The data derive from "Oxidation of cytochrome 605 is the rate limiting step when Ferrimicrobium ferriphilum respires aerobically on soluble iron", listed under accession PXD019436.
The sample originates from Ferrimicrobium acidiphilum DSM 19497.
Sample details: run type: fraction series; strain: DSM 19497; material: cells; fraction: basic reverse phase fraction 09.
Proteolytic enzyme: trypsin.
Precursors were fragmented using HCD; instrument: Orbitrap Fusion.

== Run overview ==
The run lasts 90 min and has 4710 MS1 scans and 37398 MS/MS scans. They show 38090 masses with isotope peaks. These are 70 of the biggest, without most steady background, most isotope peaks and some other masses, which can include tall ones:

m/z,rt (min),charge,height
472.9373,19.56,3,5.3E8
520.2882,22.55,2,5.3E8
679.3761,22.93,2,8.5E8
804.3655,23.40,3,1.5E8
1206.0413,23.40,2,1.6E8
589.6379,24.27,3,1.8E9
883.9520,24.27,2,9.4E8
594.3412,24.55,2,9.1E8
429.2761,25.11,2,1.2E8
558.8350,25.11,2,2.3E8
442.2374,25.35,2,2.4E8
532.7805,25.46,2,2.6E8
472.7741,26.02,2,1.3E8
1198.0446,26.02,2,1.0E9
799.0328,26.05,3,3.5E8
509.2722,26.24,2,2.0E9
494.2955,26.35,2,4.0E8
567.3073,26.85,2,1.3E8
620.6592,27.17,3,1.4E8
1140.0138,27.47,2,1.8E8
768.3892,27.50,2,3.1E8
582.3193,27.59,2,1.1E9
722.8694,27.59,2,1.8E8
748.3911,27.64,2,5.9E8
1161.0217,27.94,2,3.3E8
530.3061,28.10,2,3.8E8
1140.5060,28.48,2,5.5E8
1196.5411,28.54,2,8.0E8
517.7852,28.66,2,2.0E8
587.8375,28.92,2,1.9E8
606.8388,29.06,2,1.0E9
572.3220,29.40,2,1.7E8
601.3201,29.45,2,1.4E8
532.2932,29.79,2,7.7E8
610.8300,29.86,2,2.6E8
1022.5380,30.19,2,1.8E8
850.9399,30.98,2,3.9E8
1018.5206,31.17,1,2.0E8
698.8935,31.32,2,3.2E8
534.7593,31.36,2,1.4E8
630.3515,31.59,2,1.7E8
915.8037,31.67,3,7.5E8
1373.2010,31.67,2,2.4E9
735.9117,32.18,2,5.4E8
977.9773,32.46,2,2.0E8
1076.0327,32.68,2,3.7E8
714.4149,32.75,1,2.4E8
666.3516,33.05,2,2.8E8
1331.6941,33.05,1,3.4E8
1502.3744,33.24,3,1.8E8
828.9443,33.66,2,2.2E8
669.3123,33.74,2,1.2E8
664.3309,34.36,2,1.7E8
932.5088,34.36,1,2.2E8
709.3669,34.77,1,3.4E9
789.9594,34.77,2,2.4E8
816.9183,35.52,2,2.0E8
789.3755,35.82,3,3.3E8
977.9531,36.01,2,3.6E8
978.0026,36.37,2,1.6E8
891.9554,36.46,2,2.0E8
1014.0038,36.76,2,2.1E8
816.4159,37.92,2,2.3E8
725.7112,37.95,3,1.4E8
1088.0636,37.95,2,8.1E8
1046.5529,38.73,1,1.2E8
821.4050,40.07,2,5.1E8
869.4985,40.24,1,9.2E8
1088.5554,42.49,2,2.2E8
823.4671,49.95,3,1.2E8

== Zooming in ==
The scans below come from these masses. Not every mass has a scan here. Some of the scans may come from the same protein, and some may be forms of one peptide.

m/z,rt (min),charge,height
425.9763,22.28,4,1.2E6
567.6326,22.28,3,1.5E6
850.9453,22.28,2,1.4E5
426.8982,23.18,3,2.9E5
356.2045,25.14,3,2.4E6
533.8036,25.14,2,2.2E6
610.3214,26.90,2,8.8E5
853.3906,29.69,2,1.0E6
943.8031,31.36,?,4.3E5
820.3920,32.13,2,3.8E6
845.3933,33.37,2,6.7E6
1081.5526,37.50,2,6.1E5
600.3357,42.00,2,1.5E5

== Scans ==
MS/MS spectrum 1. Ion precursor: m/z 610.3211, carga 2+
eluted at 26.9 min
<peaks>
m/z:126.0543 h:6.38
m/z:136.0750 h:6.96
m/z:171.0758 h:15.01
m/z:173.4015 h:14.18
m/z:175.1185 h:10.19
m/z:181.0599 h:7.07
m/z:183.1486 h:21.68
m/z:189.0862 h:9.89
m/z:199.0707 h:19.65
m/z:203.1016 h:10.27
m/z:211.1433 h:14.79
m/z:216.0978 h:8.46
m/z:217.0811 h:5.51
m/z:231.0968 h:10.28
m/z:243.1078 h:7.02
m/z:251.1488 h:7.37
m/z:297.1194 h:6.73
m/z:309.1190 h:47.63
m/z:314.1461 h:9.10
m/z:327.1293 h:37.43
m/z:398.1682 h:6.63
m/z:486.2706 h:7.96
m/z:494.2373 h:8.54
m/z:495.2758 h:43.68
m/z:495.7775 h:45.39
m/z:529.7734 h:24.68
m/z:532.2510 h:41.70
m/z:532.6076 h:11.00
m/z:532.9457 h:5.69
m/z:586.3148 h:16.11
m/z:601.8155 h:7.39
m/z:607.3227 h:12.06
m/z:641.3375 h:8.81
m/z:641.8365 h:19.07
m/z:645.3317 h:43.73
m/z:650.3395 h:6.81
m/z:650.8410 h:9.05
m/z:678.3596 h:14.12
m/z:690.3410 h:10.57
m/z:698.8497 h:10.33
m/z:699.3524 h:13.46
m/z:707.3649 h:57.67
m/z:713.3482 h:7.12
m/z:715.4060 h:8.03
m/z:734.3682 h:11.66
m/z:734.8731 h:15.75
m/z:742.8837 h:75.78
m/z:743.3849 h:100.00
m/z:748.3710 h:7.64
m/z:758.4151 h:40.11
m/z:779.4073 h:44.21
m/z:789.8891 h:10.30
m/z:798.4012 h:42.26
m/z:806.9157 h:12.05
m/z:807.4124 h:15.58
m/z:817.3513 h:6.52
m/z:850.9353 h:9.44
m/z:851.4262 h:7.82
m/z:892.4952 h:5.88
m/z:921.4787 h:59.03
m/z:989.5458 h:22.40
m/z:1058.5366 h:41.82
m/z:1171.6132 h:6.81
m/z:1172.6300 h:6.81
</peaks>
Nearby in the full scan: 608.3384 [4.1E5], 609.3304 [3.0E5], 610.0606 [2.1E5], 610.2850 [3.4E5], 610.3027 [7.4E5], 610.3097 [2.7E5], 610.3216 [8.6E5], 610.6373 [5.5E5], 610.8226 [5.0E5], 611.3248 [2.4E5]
Labelled peaks:
| m/z | ion |
|---|---|
| 175.1185 | y1 |
| 494.2373 | y4 |
| 607.3227 | y5 |
| 678.3596 | y6 |
| 779.4073 | y7 |
| 892.4952 | y8 |
| 989.5458 | y9 |
| 495.2758 | y9²⁺ |
| 231.0968 | b2 |
| 715.4060 | y7-CH4SO |
| 486.2706 | y9-H2O²⁺ |
| 203.1016 | a2 |
| 495.7775 | y9²⁺+i |
Candidate sequences:
1. TEPITAITM[Oxidation]AR: very high, 98%

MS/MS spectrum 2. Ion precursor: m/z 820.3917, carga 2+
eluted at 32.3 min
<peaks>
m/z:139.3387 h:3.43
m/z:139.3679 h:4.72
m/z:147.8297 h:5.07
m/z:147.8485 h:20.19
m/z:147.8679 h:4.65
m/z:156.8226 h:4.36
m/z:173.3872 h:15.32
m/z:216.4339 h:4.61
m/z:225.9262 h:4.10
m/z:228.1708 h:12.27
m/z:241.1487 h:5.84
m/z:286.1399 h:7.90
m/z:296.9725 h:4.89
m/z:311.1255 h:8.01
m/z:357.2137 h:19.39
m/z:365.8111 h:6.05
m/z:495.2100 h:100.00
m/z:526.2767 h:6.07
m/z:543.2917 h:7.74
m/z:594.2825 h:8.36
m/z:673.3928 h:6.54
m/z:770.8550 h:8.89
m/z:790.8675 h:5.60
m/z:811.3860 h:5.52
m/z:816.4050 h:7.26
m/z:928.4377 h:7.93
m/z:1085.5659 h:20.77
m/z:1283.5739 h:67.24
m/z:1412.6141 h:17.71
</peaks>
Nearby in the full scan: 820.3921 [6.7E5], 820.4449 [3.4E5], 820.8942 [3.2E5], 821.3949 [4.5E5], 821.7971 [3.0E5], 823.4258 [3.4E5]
Labelled peaks: none made
Candidate sequences: no confident match

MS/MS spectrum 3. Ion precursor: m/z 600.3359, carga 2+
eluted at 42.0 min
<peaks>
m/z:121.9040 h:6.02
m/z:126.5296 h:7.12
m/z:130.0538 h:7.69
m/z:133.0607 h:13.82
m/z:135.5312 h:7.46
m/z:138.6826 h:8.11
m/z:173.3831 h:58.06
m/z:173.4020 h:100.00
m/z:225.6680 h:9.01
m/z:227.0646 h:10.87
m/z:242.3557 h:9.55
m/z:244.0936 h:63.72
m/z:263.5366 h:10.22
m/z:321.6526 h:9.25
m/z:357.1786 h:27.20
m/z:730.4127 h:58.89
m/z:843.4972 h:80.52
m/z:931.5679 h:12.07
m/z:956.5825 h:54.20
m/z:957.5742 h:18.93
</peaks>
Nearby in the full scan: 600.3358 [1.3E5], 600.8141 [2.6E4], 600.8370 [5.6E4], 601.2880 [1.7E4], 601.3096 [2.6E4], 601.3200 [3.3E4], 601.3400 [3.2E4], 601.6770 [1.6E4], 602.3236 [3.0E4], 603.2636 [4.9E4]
Labelled peaks:
| m/z | ion |
|---|---|
| 730.4127 | y6 |
| 843.4972 | y7 |
| 956.5825 | y8 |
| 244.0936 | b2 |
| 357.1786 | b3 |
| 227.0646 | b2-NH3 |
Candidate sequences:
1. DQLLEQ[Deamidated]LLAR: moderate, 75%

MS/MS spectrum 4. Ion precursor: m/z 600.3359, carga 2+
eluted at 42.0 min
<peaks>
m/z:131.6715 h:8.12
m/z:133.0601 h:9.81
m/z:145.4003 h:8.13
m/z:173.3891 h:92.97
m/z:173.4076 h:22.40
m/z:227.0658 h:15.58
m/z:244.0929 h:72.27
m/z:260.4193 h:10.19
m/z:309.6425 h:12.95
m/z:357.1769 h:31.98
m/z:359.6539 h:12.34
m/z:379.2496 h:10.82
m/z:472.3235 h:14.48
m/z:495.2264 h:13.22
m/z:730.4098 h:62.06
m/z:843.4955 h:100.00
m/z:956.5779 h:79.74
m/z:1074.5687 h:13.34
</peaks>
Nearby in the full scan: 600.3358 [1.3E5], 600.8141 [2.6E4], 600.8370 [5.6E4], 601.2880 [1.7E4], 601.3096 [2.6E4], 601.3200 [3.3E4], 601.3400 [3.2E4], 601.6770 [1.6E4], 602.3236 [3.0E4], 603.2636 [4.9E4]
Labelled peaks:
| m/z | ion |
|---|---|
| 472.3235 | y4 |
| 730.4098 | y6 |
| 843.4955 | y7 |
| 956.5779 | y8 |
| 244.0929 | b2 |
| 357.1769 | b3 |
| 227.0658 | b2-NH3 |
Candidate sequences:
1. DQLLEQ[Deamidated]LLAR: high, 90%

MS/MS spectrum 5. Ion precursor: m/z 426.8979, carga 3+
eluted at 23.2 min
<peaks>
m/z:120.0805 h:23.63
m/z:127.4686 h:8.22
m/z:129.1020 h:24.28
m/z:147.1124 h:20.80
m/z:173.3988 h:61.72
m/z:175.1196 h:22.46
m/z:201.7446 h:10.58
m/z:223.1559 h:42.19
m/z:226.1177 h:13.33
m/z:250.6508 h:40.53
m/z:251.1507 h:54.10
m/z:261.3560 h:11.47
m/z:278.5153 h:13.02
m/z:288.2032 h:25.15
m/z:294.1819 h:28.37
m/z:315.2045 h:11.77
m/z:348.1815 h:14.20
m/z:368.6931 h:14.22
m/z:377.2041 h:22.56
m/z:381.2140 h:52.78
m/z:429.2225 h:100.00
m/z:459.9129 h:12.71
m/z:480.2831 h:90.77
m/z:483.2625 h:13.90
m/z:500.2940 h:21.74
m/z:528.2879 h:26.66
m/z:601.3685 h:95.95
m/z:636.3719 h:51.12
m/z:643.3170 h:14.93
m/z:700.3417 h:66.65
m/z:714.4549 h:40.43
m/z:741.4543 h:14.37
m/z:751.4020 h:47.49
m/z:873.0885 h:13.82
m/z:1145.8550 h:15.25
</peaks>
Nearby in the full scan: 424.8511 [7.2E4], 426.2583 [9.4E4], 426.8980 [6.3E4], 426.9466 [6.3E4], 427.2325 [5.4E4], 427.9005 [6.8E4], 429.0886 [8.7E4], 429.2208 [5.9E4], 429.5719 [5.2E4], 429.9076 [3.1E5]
Labelled peaks:
| m/z | ion |
|---|---|
| 147.1124 | y1 |
| 294.1819 | y2 |
| 381.2140 | y3 |
| 480.2831 | y4 |
| 636.3719 | y6 |
| 751.4020 | y7 |
| 429.2225 | b4 |
| 528.2879 | b5 |
| 643.3170 | b6 |
| 700.3417 | b7 |
| 129.1020 | y1-H2O |
| 500.2940 | a5 |
| 120.0805 | F immonium |
Candidate sequences:
1. GRTNVDGVVSFK: very high, 99%

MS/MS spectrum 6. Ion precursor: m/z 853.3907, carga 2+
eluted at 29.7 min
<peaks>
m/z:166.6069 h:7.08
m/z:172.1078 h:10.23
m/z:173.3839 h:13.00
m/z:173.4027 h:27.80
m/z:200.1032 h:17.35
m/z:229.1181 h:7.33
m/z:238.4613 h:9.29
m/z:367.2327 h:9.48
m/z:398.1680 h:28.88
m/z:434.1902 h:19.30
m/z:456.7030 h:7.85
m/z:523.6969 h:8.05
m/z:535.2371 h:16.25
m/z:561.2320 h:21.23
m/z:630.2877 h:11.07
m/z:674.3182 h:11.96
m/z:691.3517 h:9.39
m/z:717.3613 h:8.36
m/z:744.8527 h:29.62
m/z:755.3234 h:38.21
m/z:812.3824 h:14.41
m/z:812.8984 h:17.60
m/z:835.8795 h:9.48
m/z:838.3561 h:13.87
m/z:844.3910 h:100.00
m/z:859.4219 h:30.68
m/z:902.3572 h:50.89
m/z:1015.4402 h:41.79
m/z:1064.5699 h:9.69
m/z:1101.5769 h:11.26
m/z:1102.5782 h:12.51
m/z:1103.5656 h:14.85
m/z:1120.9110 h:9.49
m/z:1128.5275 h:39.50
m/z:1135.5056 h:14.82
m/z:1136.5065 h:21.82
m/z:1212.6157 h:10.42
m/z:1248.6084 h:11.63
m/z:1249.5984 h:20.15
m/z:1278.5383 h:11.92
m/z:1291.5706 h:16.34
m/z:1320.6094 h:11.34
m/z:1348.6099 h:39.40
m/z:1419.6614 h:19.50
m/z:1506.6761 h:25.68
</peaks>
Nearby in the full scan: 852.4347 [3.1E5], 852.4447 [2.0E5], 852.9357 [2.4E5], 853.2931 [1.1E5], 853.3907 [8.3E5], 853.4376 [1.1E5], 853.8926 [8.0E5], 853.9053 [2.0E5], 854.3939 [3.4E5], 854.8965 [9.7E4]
Labelled peaks:
| m/z | ion |
|---|---|
| 434.1902 | y4 |
| 535.2371 | y5 |
| 755.3234 | y7 |
| 902.3572 | y8 |
| 1015.4402 | y9 |
| 1128.5275 | y10 |
| 1348.6099 | y12 |
| 1419.6614 | y13 |
| 1506.6761 | y14 |
| 200.1032 | b2 |
| 838.3561 | y8-CH4SO |
| 398.1680 | b5-NH3 |
| 561.2320 | b6-NH3 |
| 674.3182 | b7-NH3 |
| 172.1078 | a2 |
| 844.3910 | precursor-H2O²⁺ |
Candidate sequences:
1. QASAGYLIM[Oxidation]GYTN[Deamidated]GDK: high, 90%

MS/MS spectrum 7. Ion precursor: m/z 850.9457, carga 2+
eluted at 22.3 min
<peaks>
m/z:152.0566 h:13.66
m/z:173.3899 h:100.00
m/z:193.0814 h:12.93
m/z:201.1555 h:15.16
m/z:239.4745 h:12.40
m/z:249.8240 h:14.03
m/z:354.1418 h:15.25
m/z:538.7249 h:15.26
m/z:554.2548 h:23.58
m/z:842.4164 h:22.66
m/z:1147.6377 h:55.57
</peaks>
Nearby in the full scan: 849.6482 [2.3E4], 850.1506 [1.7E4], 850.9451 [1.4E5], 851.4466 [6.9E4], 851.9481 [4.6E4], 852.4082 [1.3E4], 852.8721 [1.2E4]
Labelled peaks:
| m/z | ion |
|---|---|
| 1147.6377 | y10 |
| 554.2548 | b5 |
| 842.4164 | precursor-NH3²⁺ |
| 354.1418 | internal THD |
Candidate sequences:
1. SITHDPHNQLQALAR: low, 60%

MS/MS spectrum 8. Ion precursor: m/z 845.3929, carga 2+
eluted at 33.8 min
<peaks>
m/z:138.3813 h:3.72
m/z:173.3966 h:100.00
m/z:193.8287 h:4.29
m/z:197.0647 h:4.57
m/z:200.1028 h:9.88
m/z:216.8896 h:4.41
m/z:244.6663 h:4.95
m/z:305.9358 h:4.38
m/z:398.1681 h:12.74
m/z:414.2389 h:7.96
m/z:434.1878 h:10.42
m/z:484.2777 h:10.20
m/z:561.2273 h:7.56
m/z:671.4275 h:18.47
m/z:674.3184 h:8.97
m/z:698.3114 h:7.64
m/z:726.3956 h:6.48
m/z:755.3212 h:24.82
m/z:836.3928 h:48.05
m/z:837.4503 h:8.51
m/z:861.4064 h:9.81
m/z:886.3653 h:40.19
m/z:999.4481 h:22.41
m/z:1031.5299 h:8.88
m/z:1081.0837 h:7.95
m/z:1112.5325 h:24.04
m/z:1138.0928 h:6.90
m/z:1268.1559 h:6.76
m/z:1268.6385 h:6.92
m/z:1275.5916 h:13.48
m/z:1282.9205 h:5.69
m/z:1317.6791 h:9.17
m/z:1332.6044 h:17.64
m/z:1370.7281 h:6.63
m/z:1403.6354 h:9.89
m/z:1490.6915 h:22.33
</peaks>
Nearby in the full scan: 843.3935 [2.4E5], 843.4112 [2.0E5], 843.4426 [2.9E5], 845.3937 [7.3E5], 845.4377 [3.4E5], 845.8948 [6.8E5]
Against scan 6, this peptide measures about 16.00 Da lighter. Shared peaks include scan 6's b2, y4 and y7. Moved by the same mass: that scan's y8 to 886.3653, y9 to 999.4481, y10 to 1112.5325, y12 to 1332.6044, y13 to 1403.6354.
Labelled peaks:
| m/z | ion |
|---|---|
| 434.1878 | y4 |
| 755.3212 | y7 |
| 886.3653 | y8 |
| 999.4481 | y9 |
| 1112.5325 | y10 |
| 1275.5916 | y11 |
| 1332.6044 | y12 |
| 1403.6354 | y13 |
| 1490.6915 | y14 |
| 200.1028 | b2 |
| 398.1681 | b5-NH3 |
| 561.2273 | b6-NH3 |
| 674.3184 | b7-NH3 |
| 836.3928 | precursor-H2O²⁺ |
Candidate sequences:
1. QASAGYLIMGYTN[Deamidated]GDK: high, 90%

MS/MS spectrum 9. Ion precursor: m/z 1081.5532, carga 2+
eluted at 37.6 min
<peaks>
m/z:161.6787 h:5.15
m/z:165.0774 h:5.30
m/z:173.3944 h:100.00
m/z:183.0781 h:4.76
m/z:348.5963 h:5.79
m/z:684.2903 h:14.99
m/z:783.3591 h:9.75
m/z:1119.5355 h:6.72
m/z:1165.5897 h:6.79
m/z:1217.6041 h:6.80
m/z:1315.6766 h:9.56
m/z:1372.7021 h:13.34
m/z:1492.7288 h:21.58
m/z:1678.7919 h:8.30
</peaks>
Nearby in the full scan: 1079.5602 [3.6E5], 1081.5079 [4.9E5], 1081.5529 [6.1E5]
Labelled peaks:
| m/z | ion |
|---|---|
| 1165.5897 | y11 |
| 1492.7288 | y14 |
| 1678.7919 | y16 |
Candidate sequences:
1. VLTAVDAPTEFGIVATDETGR: low, 60%

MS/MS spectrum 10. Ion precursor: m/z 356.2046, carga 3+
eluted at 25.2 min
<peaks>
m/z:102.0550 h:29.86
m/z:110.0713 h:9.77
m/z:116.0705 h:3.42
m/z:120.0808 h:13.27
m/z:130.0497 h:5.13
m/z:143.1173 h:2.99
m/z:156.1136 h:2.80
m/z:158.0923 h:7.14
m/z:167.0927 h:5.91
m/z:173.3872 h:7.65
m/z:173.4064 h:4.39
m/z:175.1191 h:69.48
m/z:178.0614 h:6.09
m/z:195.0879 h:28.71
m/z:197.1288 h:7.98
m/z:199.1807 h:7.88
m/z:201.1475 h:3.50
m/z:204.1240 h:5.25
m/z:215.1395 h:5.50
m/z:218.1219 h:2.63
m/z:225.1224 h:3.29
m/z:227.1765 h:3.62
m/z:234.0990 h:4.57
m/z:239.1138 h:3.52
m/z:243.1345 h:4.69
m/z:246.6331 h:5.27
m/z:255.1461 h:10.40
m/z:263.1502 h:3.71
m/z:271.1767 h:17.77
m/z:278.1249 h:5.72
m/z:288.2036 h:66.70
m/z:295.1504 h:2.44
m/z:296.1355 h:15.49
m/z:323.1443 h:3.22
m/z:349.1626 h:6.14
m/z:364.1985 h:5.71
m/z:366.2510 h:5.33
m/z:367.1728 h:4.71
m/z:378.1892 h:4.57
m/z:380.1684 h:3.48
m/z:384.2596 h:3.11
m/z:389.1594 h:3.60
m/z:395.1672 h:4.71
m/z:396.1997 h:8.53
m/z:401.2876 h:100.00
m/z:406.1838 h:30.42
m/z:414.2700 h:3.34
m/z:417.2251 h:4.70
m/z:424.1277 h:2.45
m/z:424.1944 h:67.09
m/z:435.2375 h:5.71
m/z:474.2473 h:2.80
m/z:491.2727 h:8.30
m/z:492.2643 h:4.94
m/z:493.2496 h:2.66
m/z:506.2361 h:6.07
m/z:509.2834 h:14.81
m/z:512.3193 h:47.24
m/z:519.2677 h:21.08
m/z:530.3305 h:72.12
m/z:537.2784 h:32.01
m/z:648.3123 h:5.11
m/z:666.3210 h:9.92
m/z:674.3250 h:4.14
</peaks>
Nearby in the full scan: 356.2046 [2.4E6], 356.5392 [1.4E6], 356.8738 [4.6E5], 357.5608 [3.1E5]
Labelled peaks:
| m/z | ion |
|---|---|
| 175.1191 | y1 |
| 288.2036 | y2 |
| 401.2876 | y3 |
| 201.1475 | y3²⁺ |
| 530.3305 | y4 |
| 195.0879 | b2 |
| 296.1355 | b3 |
| 367.1728 | b4 |
| 424.1944 | b5 |
| 537.2784 | b6 |
| 666.3210 | b7 |
| 158.0923 | y1-NH3 |
| 271.1767 | y2-NH3 |
| 384.2596 | y3-NH3 |
| 512.3193 | y4-H2O |
| 278.1249 | b3-H2O |
| 349.1626 | b4-H2O |
| 406.1838 | b5-H2O |
| 519.2677 | b6-H2O |
| 648.3123 | b7-H2O |
| 167.0927 | a2 |
| 396.1997 | a5 |
| 509.2834 | a6 |
| 199.1807 | internal LL-CO |
| 215.1395 | internal LE-CO |
| 225.1224 | internal LE-H2O |
| 227.1765 | internal LL |
| 239.1138 | internal HT |
| 243.1345 | internal LE |
| 102.0550 | E immonium |
| 110.0713 | H immonium |
Candidate sequences:
1. GHTAGLELLR: very high, 99%

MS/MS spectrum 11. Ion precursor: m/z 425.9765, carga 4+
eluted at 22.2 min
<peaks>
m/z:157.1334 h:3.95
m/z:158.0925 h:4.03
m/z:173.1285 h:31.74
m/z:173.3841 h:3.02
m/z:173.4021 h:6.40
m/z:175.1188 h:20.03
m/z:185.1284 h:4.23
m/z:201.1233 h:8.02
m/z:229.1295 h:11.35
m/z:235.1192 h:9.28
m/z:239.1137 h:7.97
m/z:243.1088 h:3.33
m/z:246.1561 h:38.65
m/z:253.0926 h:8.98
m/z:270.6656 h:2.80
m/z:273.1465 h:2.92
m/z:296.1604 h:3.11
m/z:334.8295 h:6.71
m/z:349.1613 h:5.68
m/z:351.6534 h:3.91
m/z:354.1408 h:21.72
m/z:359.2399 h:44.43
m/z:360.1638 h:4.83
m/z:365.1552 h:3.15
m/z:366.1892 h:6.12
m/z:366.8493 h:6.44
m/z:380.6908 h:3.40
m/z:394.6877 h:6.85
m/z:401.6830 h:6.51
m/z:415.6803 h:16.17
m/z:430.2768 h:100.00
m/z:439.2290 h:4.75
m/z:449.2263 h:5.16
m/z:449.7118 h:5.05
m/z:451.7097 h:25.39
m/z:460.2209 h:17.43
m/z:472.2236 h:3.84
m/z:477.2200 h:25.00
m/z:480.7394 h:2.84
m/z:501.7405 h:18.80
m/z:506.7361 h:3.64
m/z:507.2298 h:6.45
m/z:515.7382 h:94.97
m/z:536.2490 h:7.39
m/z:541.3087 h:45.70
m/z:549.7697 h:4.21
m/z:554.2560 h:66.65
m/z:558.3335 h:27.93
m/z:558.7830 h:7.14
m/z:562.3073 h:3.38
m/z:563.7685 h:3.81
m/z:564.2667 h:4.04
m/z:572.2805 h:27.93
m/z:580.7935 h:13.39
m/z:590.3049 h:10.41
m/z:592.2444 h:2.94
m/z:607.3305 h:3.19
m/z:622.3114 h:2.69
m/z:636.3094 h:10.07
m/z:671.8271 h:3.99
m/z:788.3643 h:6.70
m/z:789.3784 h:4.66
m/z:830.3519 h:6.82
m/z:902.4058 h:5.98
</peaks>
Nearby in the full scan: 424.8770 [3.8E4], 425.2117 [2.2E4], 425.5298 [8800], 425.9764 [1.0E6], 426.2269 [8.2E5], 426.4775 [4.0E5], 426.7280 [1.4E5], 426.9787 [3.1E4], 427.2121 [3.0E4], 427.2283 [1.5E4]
Labelled peaks:
| m/z | ion |
|---|---|
| 175.1188 | y1 |
| 246.1561 | y2 |
| 359.2399 | y3 |
| 430.2768 | y4 |
| 558.3335 | y5 |
| 201.1233 | b2 |
| 439.2290 | b4 |
| 554.2560 | b5 |
| 788.3643 | b7 |
| 394.6877 | b7²⁺ |
| 902.4058 | b8 |
| 451.7097 | b8²⁺ |
| 515.7382 | b9²⁺ |
| 572.2805 | b10²⁺ |
| 636.3094 | b11²⁺ |
| 671.8271 | b12²⁺ |
| 158.0925 | y1-NH3 |
| 229.1295 | y2-NH3 |
| 541.3087 | y5-NH3 |
| 536.2490 | b5-H2O |
| 506.7361 | b9-H2O²⁺ |
| 507.2298 | b9-NH3²⁺ |
| 563.7685 | b10-NH3²⁺ |
| 173.1285 | a2 |
| 157.1334 | internal AL-CO |
| 185.1284 | internal AL |
| 235.1192 | internal PH |
| 239.1137 | internal TH |
| 243.1088 | internal NQ |
| 253.0926 | internal HD |
| 349.1613 | internal PHN |
| 354.1408 | internal THD |
| 477.2200 | internal PHNQ |
| 590.3049 | internal PHNQL |
| 564.2667 | b10-NH3²⁺+i |
Candidate sequences:
1. SITHDPHNQLQALAR: very high, 99%

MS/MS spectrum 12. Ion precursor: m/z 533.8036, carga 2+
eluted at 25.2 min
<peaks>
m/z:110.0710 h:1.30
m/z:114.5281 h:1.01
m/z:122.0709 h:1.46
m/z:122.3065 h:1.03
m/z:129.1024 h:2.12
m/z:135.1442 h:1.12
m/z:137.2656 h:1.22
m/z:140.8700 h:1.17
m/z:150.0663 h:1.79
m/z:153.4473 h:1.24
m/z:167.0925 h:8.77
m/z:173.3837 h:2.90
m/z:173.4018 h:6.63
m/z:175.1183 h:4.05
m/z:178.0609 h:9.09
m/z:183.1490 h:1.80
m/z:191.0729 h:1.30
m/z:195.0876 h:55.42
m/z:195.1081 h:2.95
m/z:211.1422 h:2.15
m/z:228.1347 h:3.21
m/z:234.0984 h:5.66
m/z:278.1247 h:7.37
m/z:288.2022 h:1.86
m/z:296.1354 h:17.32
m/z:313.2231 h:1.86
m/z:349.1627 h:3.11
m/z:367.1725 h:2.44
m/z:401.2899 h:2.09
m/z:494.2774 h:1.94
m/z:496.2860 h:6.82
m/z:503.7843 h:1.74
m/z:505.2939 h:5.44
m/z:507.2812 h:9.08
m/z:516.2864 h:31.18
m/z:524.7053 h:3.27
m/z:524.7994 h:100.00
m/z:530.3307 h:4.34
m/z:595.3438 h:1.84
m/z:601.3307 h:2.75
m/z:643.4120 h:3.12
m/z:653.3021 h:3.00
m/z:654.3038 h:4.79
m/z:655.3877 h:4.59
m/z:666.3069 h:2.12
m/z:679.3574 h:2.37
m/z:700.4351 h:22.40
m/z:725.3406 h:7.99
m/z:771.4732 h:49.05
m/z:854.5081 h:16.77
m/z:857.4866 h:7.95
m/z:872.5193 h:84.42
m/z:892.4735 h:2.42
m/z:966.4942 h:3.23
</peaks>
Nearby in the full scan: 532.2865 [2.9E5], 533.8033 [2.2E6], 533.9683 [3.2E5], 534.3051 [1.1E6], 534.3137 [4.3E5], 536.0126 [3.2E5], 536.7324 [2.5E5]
Same neutral mass as scan 10, at another charge and at about the same time. Shared peaks include that scan's b2, b3, b4, y1, y2, y3 and y4.
Labelled peaks:
| m/z | ion |
|---|---|
| 175.1183 | y1 |
| 288.2022 | y2 |
| 401.2899 | y3 |
| 530.3307 | y4 |
| 643.4120 | y5 |
| 700.4351 | y6 |
| 771.4732 | y7 |
| 872.5193 | y8 |
| 505.2939 | y9²⁺ |
| 195.0876 | b2 |
| 296.1354 | b3 |
| 367.1725 | b4 |
| 854.5081 | y8-H2O |
| 496.2860 | y9-H2O²⁺ |
| 278.1247 | b3-H2O |
| 349.1627 | b4-H2O |
| 167.0925 | a2 |
| 524.7994 | precursor-H2O²⁺ |
| 110.0710 | H immonium |
Candidate sequences:
1. GHTAGLELLR: very high, 99%

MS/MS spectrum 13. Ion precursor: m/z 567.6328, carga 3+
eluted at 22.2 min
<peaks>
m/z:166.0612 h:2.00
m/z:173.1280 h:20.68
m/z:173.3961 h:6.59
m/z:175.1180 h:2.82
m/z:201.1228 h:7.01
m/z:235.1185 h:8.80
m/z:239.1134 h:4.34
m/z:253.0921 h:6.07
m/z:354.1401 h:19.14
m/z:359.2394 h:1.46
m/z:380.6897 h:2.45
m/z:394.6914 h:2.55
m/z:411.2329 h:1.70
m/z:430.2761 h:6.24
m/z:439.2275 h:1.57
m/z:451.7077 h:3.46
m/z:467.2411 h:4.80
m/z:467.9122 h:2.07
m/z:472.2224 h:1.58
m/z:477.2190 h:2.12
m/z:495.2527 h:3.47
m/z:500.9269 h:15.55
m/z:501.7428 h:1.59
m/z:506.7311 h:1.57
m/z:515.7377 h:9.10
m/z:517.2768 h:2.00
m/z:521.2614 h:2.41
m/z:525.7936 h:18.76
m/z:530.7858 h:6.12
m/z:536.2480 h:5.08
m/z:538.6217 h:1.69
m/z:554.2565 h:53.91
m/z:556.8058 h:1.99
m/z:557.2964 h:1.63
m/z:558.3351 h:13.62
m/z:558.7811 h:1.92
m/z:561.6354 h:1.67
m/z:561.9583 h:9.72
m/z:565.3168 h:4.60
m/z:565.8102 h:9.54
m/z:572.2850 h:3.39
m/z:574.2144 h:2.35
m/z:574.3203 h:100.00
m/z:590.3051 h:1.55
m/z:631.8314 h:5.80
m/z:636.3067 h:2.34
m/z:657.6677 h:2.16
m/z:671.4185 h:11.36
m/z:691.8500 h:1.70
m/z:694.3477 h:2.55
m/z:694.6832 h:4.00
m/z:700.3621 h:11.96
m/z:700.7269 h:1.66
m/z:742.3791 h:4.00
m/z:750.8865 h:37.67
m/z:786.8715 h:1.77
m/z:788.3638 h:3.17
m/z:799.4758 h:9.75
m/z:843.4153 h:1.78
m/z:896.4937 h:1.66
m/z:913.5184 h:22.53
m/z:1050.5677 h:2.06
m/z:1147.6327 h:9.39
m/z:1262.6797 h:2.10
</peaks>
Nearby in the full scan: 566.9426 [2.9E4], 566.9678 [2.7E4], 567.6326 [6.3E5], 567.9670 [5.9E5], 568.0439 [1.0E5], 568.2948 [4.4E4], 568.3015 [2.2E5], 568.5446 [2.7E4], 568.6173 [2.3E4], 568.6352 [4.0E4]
Same neutral mass as scan 11, at another charge and at about the same time. Shared peaks include that scan's b8²⁺, b9²⁺, b10²⁺, b11²⁺, y1, y3, y4 and y5.
Labelled peaks:
| m/z | ion |
|---|---|
| 175.1180 | y1 |
| 359.2394 | y3 |
| 430.2761 | y4 |
| 558.3351 | y5 |
| 671.4185 | y6 |
| 799.4758 | y7 |
| 913.5184 | y8 |
| 1050.5677 | y9 |
| 525.7936 | y9²⁺ |
| 1147.6327 | y10 |
| 574.3203 | y10²⁺ |
| 631.8314 | y11²⁺ |
| 700.3621 | y12²⁺ |
| 467.2411 | y12³⁺ |
| 750.8865 | y13²⁺ |
| 500.9269 | y13³⁺ |
| 538.6217 | y14³⁺ |
| 201.1228 | b2 |
| 439.2275 | b4 |
| 554.2565 | b5 |
| 788.3638 | b7 |
| 394.6914 | b7²⁺ |
| 451.7077 | b8²⁺ |
| 515.7377 | b9²⁺ |
| 572.2850 | b10²⁺ |
| 636.3067 | b11²⁺ |
| 896.4937 | y8-NH3 |
| 517.2768 | y9-NH3²⁺ |
| 565.8102 | y10-NH3²⁺ |
| 691.8500 | y12-NH3²⁺ |
| 742.3791 | y13-NH3²⁺ |
| 536.2480 | b5-H2O |
| 506.7311 | b9-H2O²⁺ |
| 173.1280 | a2 |
| 411.2329 | a4 |
| 561.9583 | precursor-NH3³⁺ |
| 235.1185 | internal PH |
| 239.1134 | internal TH |
| 253.0921 | internal HD |
| 354.1401 | internal THD |
| 477.2190 | internal PHNQ |
| 590.3051 | internal PHNQL |
Candidate sequences:
1. SITHDPHNQLQALAR: very high, 99%

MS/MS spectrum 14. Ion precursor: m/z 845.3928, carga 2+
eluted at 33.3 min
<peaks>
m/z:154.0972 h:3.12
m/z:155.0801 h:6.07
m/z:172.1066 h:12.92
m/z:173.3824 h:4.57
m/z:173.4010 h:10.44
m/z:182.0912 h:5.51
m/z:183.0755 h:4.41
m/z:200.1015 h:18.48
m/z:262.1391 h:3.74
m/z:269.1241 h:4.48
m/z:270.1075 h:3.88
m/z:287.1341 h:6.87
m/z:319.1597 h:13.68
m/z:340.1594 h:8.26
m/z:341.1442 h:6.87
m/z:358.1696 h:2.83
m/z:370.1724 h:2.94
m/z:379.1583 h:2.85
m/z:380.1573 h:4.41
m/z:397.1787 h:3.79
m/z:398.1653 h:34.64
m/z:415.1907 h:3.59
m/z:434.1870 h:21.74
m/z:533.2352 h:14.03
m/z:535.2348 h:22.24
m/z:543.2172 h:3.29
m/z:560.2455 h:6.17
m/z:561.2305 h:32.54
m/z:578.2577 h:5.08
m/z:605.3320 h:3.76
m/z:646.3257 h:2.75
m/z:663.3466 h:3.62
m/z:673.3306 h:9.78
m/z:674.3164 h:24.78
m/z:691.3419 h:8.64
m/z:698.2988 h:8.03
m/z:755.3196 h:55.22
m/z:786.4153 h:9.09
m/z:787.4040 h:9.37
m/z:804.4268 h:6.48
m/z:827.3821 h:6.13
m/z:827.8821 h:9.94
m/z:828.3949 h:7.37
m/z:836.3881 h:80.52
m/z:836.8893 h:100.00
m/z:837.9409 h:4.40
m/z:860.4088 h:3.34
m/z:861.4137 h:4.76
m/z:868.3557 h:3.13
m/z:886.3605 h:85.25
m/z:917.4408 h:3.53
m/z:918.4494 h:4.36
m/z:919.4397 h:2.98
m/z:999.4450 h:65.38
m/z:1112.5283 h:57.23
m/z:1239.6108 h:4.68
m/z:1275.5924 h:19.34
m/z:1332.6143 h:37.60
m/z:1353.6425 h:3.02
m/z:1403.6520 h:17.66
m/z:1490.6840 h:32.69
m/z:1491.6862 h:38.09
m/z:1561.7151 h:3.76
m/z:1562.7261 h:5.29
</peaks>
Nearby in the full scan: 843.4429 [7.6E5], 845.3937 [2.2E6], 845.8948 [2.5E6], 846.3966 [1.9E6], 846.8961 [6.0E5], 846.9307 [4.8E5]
The same precursor as scan 8 and at about the same time. Shared peaks include that scan's y7, y8, y9, y10, y11, y12, y13 and y14.
Labelled peaks:
| m/z | ion |
|---|---|
| 262.1391 | y2 |
| 319.1597 | y3 |
| 434.1870 | y4 |
| 535.2348 | y5 |
| 698.2988 | y6 |
| 755.3196 | y7 |
| 886.3605 | y8 |
| 999.4450 | y9 |
| 1112.5283 | y10 |
| 1275.5924 | y11 |
| 1332.6143 | y12 |
| 1403.6520 | y13 |
| 1490.6840 | y14 |
| 1561.7151 | y15 |
| 200.1015 | b2 |
| 287.1341 | b3 |
| 358.1696 | b4 |
| 415.1907 | b5 |
| 578.2577 | b6 |
| 691.3419 | b7 |
| 804.4268 | b8 |
| 868.3557 | y8-H2O |
| 182.0912 | b2-H2O |
| 183.0755 | b2-NH3 |
| 269.1241 | b3-H2O |
| 270.1075 | b3-NH3 |
| 340.1594 | b4-H2O |
| 341.1442 | b4-NH3 |
| 397.1787 | b5-H2O |
| 398.1653 | b5-NH3 |
| 560.2455 | b6-H2O |
| 561.2305 | b6-NH3 |
| 673.3306 | b7-H2O |
| 674.3164 | b7-NH3 |
| 786.4153 | b8-H2O |
| 787.4040 | b8-NH3 |
| 172.1066 | a2 |
| 663.3466 | a7 |
| 836.3881 | precursor-H2O²⁺ |
| 379.1583 | internal SAGY |
| 836.8893 | precursor-H2O²⁺+i |
| 1491.6862 | y14+i |
| 1562.7261 | y15+i |
Candidate sequences:
1. QASAGYLIMGYTN[Deamidated]GDK: very high, 99%

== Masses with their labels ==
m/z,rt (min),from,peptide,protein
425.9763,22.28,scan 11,SITHDPHNQLQALAR,hddC2
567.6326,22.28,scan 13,SITHDPHNQLQALAR,hddC2
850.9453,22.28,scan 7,SITHDPHNQLQALAR (uncertain),"hddC2, if the peptide is right"
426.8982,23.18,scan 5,GRTNVDGVVSFK,Glycosyltransferase RgtA/B/C/D-like domain-containing protein (A0A0D8FQC8)
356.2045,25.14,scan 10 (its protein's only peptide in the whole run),GHTAGLELLR,DSBA-like thioredoxin domain protein (A0A0D8FYF6) (rests on one peptide)
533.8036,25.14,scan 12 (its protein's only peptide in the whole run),GHTAGLELLR,DSBA-like thioredoxin domain protein (A0A0D8FYF6) (rests on one peptide)
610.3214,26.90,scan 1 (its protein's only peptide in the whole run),TEPITAITM[Oxidation]AR,sgcQ (rests on one peptide)
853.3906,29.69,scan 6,QASAGYLIM[Oxidation]GYTN[Deamidated]GDK,Glycosyltransferase RgtA/B/C/D-like domain-containing protein (A0A0D8FQC8)
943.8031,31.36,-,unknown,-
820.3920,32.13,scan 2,unknown,-
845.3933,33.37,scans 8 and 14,QASAGYLIMGYTN[Deamidated]GDK,Glycosyltransferase RgtA/B/C/D-like domain-containing protein (A0A0D8FQC8)
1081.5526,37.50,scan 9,VLTAVDAPTEFGIVATDETGR (uncertain),"hddC2, if the peptide is right"
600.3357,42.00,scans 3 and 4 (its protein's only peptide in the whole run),DQLLEQ[Deamidated]LLAR,kstR21 (rests on one peptide)

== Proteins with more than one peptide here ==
- Scans 5, 6, 8 and 14: 2 peptides of Glycosyltransferase RgtA/B/C/D-like domain-containing protein (FEAC_29130, A0A0D8FQC8). These scans cover residues 604-619 and 712-723 of its 767 residues.